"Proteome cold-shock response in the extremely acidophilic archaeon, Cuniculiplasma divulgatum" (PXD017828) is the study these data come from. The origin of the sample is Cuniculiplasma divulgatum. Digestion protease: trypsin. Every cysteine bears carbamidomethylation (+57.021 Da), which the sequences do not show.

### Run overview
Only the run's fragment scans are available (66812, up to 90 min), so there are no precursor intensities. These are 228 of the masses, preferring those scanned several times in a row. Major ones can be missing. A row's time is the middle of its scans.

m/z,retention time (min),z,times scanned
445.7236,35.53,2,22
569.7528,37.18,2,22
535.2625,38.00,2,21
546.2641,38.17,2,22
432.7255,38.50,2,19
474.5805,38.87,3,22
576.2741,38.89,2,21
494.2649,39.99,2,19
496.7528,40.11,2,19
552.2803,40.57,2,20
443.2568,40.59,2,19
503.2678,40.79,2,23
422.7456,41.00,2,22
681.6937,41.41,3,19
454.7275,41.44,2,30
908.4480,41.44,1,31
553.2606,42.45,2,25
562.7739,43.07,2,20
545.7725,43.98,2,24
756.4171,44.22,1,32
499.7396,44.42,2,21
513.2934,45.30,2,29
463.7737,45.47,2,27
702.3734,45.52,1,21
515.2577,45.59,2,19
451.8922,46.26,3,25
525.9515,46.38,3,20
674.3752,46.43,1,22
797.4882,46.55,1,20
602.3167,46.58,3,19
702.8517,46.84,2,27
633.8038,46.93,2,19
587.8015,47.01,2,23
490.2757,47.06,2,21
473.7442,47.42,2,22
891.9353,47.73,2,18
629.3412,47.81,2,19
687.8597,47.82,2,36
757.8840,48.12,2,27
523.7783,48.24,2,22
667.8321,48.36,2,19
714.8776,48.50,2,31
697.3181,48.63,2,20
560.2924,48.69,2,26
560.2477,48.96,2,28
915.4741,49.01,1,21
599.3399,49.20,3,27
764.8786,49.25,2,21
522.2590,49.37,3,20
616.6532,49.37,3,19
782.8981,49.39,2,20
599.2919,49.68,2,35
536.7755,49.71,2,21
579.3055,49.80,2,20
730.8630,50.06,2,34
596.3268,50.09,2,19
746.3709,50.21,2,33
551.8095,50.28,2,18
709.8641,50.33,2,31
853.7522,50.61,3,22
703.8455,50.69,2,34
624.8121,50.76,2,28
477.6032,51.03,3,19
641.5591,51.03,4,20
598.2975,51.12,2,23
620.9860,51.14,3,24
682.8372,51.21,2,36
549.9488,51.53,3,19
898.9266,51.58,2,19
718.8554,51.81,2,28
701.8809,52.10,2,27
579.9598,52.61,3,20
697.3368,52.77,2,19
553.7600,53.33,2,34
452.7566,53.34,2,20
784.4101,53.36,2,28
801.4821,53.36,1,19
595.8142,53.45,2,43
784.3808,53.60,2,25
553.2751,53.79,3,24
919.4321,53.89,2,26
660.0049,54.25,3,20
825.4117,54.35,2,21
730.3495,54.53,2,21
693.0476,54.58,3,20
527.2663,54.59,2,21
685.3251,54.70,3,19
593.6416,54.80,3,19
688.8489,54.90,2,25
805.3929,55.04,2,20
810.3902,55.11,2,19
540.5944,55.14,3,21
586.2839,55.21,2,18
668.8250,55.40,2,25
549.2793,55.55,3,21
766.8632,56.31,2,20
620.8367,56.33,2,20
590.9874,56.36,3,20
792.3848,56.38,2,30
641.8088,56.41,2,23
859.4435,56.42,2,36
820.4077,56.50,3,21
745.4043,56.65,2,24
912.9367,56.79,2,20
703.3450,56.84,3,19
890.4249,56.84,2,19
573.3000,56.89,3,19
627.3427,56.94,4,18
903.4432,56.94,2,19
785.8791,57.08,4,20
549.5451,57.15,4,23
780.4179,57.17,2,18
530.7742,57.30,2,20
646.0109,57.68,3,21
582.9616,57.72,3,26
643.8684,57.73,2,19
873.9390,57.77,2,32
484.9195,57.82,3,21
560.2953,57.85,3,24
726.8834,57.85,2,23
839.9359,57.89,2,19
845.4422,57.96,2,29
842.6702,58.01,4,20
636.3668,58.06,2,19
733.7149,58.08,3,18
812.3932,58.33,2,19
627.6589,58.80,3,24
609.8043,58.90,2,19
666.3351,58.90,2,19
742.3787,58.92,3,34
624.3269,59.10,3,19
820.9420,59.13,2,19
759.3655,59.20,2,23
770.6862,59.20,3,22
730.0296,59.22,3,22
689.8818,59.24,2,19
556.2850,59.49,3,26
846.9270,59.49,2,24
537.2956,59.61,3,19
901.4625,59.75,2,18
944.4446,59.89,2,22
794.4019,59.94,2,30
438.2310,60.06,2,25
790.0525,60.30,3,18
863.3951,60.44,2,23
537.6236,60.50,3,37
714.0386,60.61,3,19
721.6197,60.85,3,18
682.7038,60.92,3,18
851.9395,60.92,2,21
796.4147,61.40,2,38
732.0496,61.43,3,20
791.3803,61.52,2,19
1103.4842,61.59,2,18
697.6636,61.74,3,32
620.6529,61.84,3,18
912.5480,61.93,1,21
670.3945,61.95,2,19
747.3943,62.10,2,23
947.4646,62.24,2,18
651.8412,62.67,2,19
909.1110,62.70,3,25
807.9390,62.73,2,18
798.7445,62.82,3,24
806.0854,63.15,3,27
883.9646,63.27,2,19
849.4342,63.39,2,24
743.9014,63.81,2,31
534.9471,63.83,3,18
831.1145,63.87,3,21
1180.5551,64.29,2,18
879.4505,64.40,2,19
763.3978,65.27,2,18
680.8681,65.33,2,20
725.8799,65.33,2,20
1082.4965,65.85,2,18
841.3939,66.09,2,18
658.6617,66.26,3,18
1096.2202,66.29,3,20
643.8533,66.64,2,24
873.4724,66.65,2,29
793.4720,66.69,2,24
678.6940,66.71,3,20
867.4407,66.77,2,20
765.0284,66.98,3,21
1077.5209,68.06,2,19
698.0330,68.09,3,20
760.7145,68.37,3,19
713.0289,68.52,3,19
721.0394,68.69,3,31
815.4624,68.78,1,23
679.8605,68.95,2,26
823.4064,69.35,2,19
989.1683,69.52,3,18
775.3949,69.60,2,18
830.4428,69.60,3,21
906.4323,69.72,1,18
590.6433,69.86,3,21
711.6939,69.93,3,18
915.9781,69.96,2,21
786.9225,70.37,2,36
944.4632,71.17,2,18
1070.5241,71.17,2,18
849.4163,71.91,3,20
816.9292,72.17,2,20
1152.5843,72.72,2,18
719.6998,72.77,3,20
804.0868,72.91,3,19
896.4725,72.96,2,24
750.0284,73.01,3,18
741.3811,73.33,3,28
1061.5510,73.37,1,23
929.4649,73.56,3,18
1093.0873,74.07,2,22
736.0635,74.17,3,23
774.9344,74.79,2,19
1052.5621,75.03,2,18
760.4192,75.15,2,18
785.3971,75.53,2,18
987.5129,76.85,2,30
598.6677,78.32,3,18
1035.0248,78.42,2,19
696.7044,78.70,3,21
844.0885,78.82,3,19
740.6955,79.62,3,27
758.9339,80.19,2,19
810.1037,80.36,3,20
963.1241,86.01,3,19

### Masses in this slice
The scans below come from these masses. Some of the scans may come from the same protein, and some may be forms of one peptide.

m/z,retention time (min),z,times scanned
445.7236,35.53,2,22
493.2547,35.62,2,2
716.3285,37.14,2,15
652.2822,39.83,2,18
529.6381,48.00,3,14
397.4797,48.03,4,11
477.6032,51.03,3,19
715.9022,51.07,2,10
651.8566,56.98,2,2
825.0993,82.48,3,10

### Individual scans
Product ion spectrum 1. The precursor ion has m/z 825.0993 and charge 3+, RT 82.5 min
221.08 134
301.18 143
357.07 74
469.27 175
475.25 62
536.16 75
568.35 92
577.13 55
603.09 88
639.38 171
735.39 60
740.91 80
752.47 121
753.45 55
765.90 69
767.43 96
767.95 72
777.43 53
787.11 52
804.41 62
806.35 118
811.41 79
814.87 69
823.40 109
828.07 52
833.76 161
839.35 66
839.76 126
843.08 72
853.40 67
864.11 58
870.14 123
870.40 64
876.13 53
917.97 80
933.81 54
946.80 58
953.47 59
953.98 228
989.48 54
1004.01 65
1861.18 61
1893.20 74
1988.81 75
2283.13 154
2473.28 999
Matched peaks: y3 (301.18), y5 (469.27), y6 (568.35), y7 (639.38), y8 (752.47), b4 (475.25), b7 (804.41), parent (2473.28)
First choice: IVDFITDEGTGSIMEILAVPAPGK
P(correct): 90%
From: PRC-barrel domain-containing protein (CPM_1374, A0A1N5VHG6)

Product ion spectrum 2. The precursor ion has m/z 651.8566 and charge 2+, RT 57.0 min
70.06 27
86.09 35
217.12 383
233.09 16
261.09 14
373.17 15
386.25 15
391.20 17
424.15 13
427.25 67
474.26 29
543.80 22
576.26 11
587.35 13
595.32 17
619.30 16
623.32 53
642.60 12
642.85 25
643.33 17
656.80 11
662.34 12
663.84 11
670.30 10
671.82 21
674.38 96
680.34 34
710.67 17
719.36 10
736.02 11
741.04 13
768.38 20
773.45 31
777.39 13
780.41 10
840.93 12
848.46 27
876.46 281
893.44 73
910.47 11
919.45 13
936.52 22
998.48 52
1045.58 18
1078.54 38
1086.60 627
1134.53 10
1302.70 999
Matched peaks: y2 (217.12), y4 (427.25), y10 (1045.58), b4 (373.17), b6 (623.32), b7 (680.34), b8 (777.39), b9 (876.46), b11 (1086.60), b11^2+ (543.80), b7-18 (662.34), a6 (595.32), a9 (848.46), parent-18^2+ (642.85), parent-17^2+ (643.33), parent (1302.70)
First choice: TGVDIHGPVPLPT
P(correct): 99%
From: Small ribosomal subunit protein uS10 (rps10, A0A1N5VIN3)

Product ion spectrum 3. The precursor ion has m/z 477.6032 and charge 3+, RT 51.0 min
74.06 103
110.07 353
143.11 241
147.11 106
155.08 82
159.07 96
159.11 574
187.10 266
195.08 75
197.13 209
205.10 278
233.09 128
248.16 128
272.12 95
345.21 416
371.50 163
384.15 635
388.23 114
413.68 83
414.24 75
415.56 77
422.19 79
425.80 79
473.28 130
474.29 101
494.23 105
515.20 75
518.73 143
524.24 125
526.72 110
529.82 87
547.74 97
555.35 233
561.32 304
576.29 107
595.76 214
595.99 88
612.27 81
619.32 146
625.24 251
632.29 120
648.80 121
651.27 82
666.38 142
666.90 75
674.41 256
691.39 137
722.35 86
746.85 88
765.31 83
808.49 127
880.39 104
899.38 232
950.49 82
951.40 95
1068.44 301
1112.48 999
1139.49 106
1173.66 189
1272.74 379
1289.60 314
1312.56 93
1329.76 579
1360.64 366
Against scan 2, the neutral mass is about 128.09 Da heavier. Shifted by that mass: scan 2's y2 to 345.21 (y3 here), y4 to 555.35 (y5 here), y10 to 1173.66 (y11 here).
Matched peaks: y2 (248.16), y3 (345.21), y5 (555.35), y8 (808.49), y9^2+ (473.28), y10^2+ (529.82), y11 (1173.66), y12 (1272.74), y13 (1329.76), b2 (159.07), imm(H) (110.07)
First choice: TGVDIHGPVPLPTK
P(correct): 99%
From: Small ribosomal subunit protein uS10 (rps10, A0A1N5VIN3)

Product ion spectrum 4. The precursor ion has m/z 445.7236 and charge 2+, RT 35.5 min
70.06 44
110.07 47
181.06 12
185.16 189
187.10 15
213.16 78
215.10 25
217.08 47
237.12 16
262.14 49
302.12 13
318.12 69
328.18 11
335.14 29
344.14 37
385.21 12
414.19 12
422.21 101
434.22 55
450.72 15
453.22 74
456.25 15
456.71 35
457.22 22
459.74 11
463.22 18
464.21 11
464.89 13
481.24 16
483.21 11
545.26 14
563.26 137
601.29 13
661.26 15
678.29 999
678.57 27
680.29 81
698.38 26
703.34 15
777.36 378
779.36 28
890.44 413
Matched peaks: y2 (335.14), y3 (434.22), y4 (563.26), y5 (678.29), y6 (777.36), b2 (213.16), b3 (328.18), b4 (457.22), y2-17 (318.12), y4-18 (545.26), y5-17 (661.26), a2 (185.16), parent (890.44), internal VD-28 (187.10), internal VD (215.10), internal VDE (344.14)
First choice: IVDEVCR
P(correct): 99%
From: Small ribosomal subunit protein uS10 (rps10, A0A1N5VIN3)

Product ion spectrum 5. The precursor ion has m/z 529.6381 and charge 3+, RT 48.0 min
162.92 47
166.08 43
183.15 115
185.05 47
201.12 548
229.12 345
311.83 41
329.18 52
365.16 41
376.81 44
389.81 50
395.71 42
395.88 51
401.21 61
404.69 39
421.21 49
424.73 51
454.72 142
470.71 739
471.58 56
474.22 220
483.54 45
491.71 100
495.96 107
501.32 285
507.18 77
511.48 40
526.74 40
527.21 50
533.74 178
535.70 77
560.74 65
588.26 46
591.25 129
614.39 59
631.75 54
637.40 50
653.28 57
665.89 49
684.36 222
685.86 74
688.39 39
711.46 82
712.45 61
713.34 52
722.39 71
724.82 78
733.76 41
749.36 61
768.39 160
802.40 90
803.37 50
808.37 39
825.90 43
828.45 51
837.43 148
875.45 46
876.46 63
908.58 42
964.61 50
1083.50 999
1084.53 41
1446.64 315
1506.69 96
Relative to scan 3, the neutral mass is about 156.10 Da heavier. Moved by the same mass: scan 3's y3 to 501.32 (y4 here), y5 to 711.46 (y6 here), y8 to 964.61 (y9 here).
Matched peaks: y4 (501.32), y5 (614.39), y6 (711.46), y9 (964.61), y14^3+ (495.96), b9 (876.46)
First choice: TGVDIHGPVPLPTKR
P(correct): 90%
From: Small ribosomal subunit protein uS10 (rps10, A0A1N5VIN3)

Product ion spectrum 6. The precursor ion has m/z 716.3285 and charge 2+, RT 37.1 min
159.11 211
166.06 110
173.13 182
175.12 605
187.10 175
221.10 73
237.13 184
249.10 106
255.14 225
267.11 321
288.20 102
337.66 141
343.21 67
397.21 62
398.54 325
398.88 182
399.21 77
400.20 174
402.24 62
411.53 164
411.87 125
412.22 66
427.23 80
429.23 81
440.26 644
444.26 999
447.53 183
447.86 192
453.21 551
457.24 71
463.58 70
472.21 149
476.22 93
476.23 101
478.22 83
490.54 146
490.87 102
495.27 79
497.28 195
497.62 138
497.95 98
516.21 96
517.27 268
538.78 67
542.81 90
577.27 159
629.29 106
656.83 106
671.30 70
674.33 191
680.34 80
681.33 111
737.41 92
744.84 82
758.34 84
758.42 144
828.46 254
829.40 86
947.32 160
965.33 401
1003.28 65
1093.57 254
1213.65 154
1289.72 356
Matched peaks: y1 (175.12), y3 (476.23), y4 (577.27), y5 (674.33), b7 (671.30), b8 (758.34)
First choice: KSPDGEGSPTWDR
P(correct): 90%
From: Small ribosomal subunit protein uS10 (rps10, A0A1N5VIN3)

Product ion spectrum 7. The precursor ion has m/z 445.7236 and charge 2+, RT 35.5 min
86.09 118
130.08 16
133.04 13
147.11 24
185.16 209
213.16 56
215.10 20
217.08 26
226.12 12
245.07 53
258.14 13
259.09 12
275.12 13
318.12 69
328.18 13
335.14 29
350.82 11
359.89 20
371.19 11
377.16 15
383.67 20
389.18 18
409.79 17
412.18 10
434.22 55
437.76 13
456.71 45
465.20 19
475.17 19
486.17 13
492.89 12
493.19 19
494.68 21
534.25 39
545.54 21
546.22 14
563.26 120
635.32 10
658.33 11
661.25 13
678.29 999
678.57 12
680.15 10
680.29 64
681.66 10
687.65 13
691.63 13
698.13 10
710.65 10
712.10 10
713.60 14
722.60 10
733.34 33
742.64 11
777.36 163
The same precursor as scan 4 and at about the same time. The peaks in common include scan 4's b2, b3, y2, y3, y4, y5 and y6.
Matched peaks: y2 (335.14), y3 (434.22), y4 (563.26), y5 (678.29), y6 (777.36), y6^2+ (389.18), b2 (213.16), b3 (328.18), y2-17 (318.12), y5-17 (661.25), a2 (185.16), imm(L/I) (86.09)
First choice: IVDEVCR
P(correct): 98%
From: Small ribosomal subunit protein uS10 (rps10, A0A1N5VIN3)

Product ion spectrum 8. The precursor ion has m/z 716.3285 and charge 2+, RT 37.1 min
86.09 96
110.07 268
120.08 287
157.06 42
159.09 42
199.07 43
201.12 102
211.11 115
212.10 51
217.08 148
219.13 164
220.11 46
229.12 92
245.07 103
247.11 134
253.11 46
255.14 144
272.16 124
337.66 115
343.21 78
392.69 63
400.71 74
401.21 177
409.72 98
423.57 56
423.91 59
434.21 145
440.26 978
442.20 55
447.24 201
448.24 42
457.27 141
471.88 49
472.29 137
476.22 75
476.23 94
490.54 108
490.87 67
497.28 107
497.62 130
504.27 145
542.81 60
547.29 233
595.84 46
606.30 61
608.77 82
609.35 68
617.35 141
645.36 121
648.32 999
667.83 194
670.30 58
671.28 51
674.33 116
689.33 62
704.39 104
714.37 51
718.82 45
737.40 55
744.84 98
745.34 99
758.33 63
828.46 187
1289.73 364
The same precursor as scan 6 and at about the same time. The peaks in common include scan 6's b8, y3 and y5.
Matched peaks: y3 (476.23), y5 (674.33), y11^2+ (608.77), b8 (758.33), imm(W) (159.09)
First choice: KSPDGEGSPTWDR
P(correct): 90%
From: Small ribosomal subunit protein uS10 (rps10, A0A1N5VIN3)

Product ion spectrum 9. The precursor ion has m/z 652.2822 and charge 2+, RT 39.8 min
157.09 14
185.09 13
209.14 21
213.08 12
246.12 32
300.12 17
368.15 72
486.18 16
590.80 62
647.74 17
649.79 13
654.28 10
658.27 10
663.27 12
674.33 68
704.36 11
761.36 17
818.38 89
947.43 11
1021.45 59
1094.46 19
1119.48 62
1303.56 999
Matched peaks: y5 (674.33), y6 (761.36), y7 (818.38), y8 (947.43), y10 (1119.48), b2 (185.09), b3 (300.12), b5 (486.18), a2 (157.09), parent (1303.56)
First choice: SPDGEGSPTWDR
P(correct): 99%
From: Small ribosomal subunit protein uS10 (rps10, A0A1N5VIN3)

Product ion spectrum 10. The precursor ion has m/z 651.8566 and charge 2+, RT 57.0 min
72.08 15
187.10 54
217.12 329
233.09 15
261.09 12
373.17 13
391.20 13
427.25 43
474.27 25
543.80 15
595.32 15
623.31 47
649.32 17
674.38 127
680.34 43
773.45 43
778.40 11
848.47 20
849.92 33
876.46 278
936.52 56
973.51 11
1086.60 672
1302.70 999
The same precursor as scan 2 and at about the same time. Recurring here: scan 2's b4, b6, b7, b9, b11, b11^2+, y2 and y4.
Matched peaks: y2 (217.12), y4 (427.25), b4 (373.17), b6 (623.31), b7 (680.34), b9 (876.46), b10 (973.51), b11 (1086.60), b11^2+ (543.80), a6 (595.32), a9 (848.47), parent (1302.70)
First choice: TGVDIHGPVPLPT
P(correct): 99%
From: Small ribosomal subunit protein uS10 (rps10, A0A1N5VIN3)

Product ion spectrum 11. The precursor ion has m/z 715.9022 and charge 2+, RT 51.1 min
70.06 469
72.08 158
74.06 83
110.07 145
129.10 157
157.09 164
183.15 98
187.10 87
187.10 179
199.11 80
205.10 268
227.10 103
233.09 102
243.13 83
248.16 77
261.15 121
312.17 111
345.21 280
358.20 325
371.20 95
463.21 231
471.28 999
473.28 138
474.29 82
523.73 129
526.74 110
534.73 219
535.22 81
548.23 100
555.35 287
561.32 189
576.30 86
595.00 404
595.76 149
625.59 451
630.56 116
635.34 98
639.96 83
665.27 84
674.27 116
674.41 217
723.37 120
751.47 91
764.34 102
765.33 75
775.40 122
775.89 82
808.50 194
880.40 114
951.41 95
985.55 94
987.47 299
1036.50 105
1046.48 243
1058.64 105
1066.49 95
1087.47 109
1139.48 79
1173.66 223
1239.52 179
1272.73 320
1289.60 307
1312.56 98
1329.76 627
Same neutral mass as scan 3, at another charge and at about the same time. Recurring here: scan 3's y2, y3, y5, y8, y9^2+, y11, y12 and y13.
Matched peaks: y2 (248.16), y3 (345.21), y5 (555.35), y7 (751.47), y8 (808.50), y9^2+ (473.28), y10 (1058.64), y11 (1173.66), y12 (1272.73), y13 (1329.76)
First choice: TGVDIHGPVPLPTK
P(correct): 99%
From: Small ribosomal subunit protein uS10 (rps10, A0A1N5VIN3)

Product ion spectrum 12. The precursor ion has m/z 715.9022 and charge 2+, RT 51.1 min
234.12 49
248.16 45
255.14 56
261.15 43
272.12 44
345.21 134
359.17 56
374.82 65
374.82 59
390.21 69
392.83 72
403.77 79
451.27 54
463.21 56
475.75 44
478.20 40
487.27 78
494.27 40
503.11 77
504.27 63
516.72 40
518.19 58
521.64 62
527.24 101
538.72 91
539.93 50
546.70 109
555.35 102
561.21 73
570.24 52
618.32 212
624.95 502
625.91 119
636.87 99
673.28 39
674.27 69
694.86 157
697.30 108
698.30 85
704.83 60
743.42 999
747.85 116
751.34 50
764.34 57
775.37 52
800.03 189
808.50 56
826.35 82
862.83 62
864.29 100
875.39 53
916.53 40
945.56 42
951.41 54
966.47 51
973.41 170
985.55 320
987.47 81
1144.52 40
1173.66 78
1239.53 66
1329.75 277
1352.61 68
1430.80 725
The same precursor as scan 11 and at about the same time. Shared peaks include that scan's y2, y3, y5, y8, y11 and y13.
Matched peaks: y2 (248.16), y3 (345.21), y5 (555.35), y8 (808.50), y9 (945.56), y11 (1173.66), y12^2+ (636.87), y13 (1329.75), b10^2+ (487.27), parent (1430.80)
First choice: TGVDIHGPVPLPTK
P(correct): 90%
From: Small ribosomal subunit protein uS10 (rps10, A0A1N5VIN3)

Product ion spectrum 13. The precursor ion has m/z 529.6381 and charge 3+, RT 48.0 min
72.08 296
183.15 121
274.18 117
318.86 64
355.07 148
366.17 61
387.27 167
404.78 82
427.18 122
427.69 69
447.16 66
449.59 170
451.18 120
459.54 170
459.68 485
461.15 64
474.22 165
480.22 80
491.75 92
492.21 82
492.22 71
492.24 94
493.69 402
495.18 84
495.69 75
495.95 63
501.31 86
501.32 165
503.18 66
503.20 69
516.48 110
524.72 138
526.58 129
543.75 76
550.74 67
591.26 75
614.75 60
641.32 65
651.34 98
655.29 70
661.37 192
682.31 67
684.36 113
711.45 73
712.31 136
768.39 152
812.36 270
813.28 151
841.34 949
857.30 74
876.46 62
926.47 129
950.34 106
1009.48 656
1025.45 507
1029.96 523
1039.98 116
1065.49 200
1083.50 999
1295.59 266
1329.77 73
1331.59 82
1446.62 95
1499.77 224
Same precursor as scan 5 and at about the same time. The peaks in common include scan 5's b9, y4 and y6.
Matched peaks: y4 (501.32), y6 (711.45), y12 (1329.77), b9 (876.46)
First choice: TGVDIHGPVPLPTKR
P(correct): 60%
Other possibilities: none of these [40%]
From: Small ribosomal subunit protein uS10 (rps10, A0A1N5VIN3), if the peptide is right

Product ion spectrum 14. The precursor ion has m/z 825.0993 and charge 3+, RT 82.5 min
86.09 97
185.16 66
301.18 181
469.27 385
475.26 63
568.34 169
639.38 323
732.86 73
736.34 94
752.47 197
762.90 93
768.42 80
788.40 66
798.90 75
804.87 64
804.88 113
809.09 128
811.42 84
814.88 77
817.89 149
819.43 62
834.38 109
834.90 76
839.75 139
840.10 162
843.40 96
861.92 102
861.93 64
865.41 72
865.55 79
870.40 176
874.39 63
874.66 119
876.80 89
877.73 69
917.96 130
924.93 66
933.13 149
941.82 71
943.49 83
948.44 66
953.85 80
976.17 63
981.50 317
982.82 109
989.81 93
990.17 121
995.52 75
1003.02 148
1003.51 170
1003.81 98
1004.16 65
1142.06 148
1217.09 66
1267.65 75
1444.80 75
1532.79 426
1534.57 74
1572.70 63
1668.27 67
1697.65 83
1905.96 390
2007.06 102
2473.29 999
Same precursor as scan 1 and at about the same time. The peaks in common include that scan's b4, y3, y5, y6, y7 and y8.
Matched peaks: y3 (301.18), y5 (469.27), y6 (568.34), y7 (639.38), y8 (752.47), y9 (865.55), y19^2+ (943.49), b4 (475.26), b18 (1905.96), a2 (185.16), parent-17^3+ (819.43), parent (2473.29)
First choice: IVDFITDEGTGSIMEILAVPAPGK
P(correct): 90%
From: PRC-barrel domain-containing protein (CPM_1374, A0A1N5VHG6)

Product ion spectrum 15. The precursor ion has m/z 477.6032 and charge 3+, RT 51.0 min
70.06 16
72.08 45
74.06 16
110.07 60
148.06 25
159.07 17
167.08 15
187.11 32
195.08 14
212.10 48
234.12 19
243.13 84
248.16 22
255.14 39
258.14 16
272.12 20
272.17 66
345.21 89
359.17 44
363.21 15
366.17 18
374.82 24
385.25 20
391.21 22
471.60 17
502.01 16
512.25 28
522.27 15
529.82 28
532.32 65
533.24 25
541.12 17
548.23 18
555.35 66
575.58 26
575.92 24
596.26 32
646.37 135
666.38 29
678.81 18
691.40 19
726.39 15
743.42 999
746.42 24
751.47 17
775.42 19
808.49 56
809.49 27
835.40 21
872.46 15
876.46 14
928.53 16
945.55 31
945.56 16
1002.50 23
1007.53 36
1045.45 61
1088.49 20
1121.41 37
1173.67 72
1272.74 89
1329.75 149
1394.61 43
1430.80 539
Same precursor as scan 3 and at about the same time. The peaks in common include that scan's y2, y3, y5, y8, y10^2+, y11, y12 and y13.
Matched peaks: y2 (248.16), y3 (345.21), y5 (555.35), y7 (751.47), y8 (808.49), y9 (945.55), y10^2+ (529.82), y11 (1173.67), y12 (1272.74), y13 (1329.75), b2 (159.07), b3 (258.14), b9 (876.46), y9-17 (928.53), parent-18^3+ (471.60), parent (1430.80)
First choice: TGVDIHGPVPLPTK
P(correct): 99%
From: Small ribosomal subunit protein uS10 (rps10, A0A1N5VIN3)

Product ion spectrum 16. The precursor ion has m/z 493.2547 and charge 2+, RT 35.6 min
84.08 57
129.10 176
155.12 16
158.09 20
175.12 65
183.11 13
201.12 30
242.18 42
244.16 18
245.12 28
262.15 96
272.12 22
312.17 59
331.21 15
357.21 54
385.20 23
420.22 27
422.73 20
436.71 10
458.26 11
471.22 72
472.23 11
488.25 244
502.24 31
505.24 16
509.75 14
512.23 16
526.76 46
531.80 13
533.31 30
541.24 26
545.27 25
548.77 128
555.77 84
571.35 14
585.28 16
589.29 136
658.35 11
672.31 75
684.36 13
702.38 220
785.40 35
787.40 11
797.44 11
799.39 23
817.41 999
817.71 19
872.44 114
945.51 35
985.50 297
Matched peaks: y1 (175.12), y2 (312.17), y5 (585.28), y6 (672.31), y7 (785.40), y8^2+ (436.71), b2 (201.12), b5 (458.26), y1-17 (158.09), b2-18 (183.11), parent (985.50)
First choice: ISLSGTDHR
P(correct): 90%
From: Small ribosomal subunit protein uS10 (rps10, A0A1N5VIN3)

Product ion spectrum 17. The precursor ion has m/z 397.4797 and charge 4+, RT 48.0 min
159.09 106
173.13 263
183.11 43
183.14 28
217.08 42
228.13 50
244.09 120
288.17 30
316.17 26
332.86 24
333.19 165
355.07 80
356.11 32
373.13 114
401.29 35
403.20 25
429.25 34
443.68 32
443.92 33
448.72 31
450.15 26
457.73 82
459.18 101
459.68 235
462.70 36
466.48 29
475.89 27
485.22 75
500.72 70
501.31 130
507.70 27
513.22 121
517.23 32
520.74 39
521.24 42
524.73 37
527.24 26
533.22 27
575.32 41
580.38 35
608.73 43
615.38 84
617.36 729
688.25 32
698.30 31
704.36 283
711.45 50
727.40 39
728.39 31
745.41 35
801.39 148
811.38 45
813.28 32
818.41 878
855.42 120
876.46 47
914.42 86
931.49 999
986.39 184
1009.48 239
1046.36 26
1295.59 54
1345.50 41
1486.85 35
Same neutral mass as scan 5, at another charge and at about the same time. Recurring here: that scan's b9, y4 and y6.
Matched peaks: y4 (501.31), y6 (711.45), b9 (876.46)
First choice: TGVDIHGPVPLPTKR
P(correct): 60%
Other possibilities: none of these [40%]
From: Small ribosomal subunit protein uS10 (rps10, A0A1N5VIN3), if the peptide is right

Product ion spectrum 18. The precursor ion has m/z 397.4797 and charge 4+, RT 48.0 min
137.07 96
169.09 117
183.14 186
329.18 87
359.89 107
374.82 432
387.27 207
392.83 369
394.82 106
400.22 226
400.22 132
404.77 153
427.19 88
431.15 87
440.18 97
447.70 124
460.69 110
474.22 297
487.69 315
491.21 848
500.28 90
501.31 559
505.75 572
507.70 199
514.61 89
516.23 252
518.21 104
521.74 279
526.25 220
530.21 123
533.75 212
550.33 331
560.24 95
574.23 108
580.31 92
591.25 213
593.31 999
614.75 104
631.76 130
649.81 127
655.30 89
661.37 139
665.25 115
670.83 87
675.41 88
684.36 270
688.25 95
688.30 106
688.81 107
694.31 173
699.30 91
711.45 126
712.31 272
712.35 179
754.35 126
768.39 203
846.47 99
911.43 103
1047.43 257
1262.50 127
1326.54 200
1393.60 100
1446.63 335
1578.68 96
Matched peaks: y4 (501.31), y6 (711.45)
First choice: TGVDIHGPVPLPTKR
P(correct): 60%
Other possibilities: none of these [40%]
From: Small ribosomal subunit protein uS10 (rps10, A0A1N5VIN3), if the peptide is right

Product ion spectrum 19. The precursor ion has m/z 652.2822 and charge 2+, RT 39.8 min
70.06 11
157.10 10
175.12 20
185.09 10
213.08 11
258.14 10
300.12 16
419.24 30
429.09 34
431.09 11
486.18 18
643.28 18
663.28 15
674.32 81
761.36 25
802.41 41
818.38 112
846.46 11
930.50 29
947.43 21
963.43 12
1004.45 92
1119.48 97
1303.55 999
The same precursor as scan 9 and at about the same time. Recurring here: that scan's b2, b3, b5, y5, y6, y7, y8 and y10.
Matched peaks: y1 (175.12), y5 (674.32), y6 (761.36), y7 (818.38), y8 (947.43), y9 (1004.45), y10 (1119.48), b2 (185.09), b3 (300.12), b5 (486.18), a2 (157.10), parent-18^2+ (643.28), parent (1303.55)
First choice: SPDGEGSPTWDR
P(correct): 99%
From: Small ribosomal subunit protein uS10 (rps10, A0A1N5VIN3)

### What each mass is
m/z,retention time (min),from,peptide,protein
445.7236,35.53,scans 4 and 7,IVDEVCR,rps10
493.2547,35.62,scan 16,ISLSGTDHR,rps10
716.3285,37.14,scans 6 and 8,KSPDGEGSPTWDR,rps10
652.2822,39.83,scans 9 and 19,SPDGEGSPTWDR,rps10
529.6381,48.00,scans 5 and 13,TGVDIHGPVPLPTKR,rps10
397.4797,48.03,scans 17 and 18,TGVDIHGPVPLPTKR (uncertain),"rps10, if the peptide is right"
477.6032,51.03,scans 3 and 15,TGVDIHGPVPLPTK,rps10
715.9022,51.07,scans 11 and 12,TGVDIHGPVPLPTK,rps10
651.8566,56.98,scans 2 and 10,TGVDIHGPVPLPT,rps10
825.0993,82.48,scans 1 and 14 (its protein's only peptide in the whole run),IVDFITDEGTGSIMEILAVPAPGK,PRC-barrel domain-containing protein (A0A1N5VHG6) (rests on one peptide)

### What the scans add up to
- Scans 2, 3, 4, 5, 6, 7, 8, 9, 10, 11, 12, 15, 16 and 19: 7 peptides of Small ribosomal subunit protein uS10 (rps10, A0A1N5VIN3). These scans cover residues 8-23, 32-46 and 53-65 of its 104 residues. Scans 13, 17 and 18 may belong here too.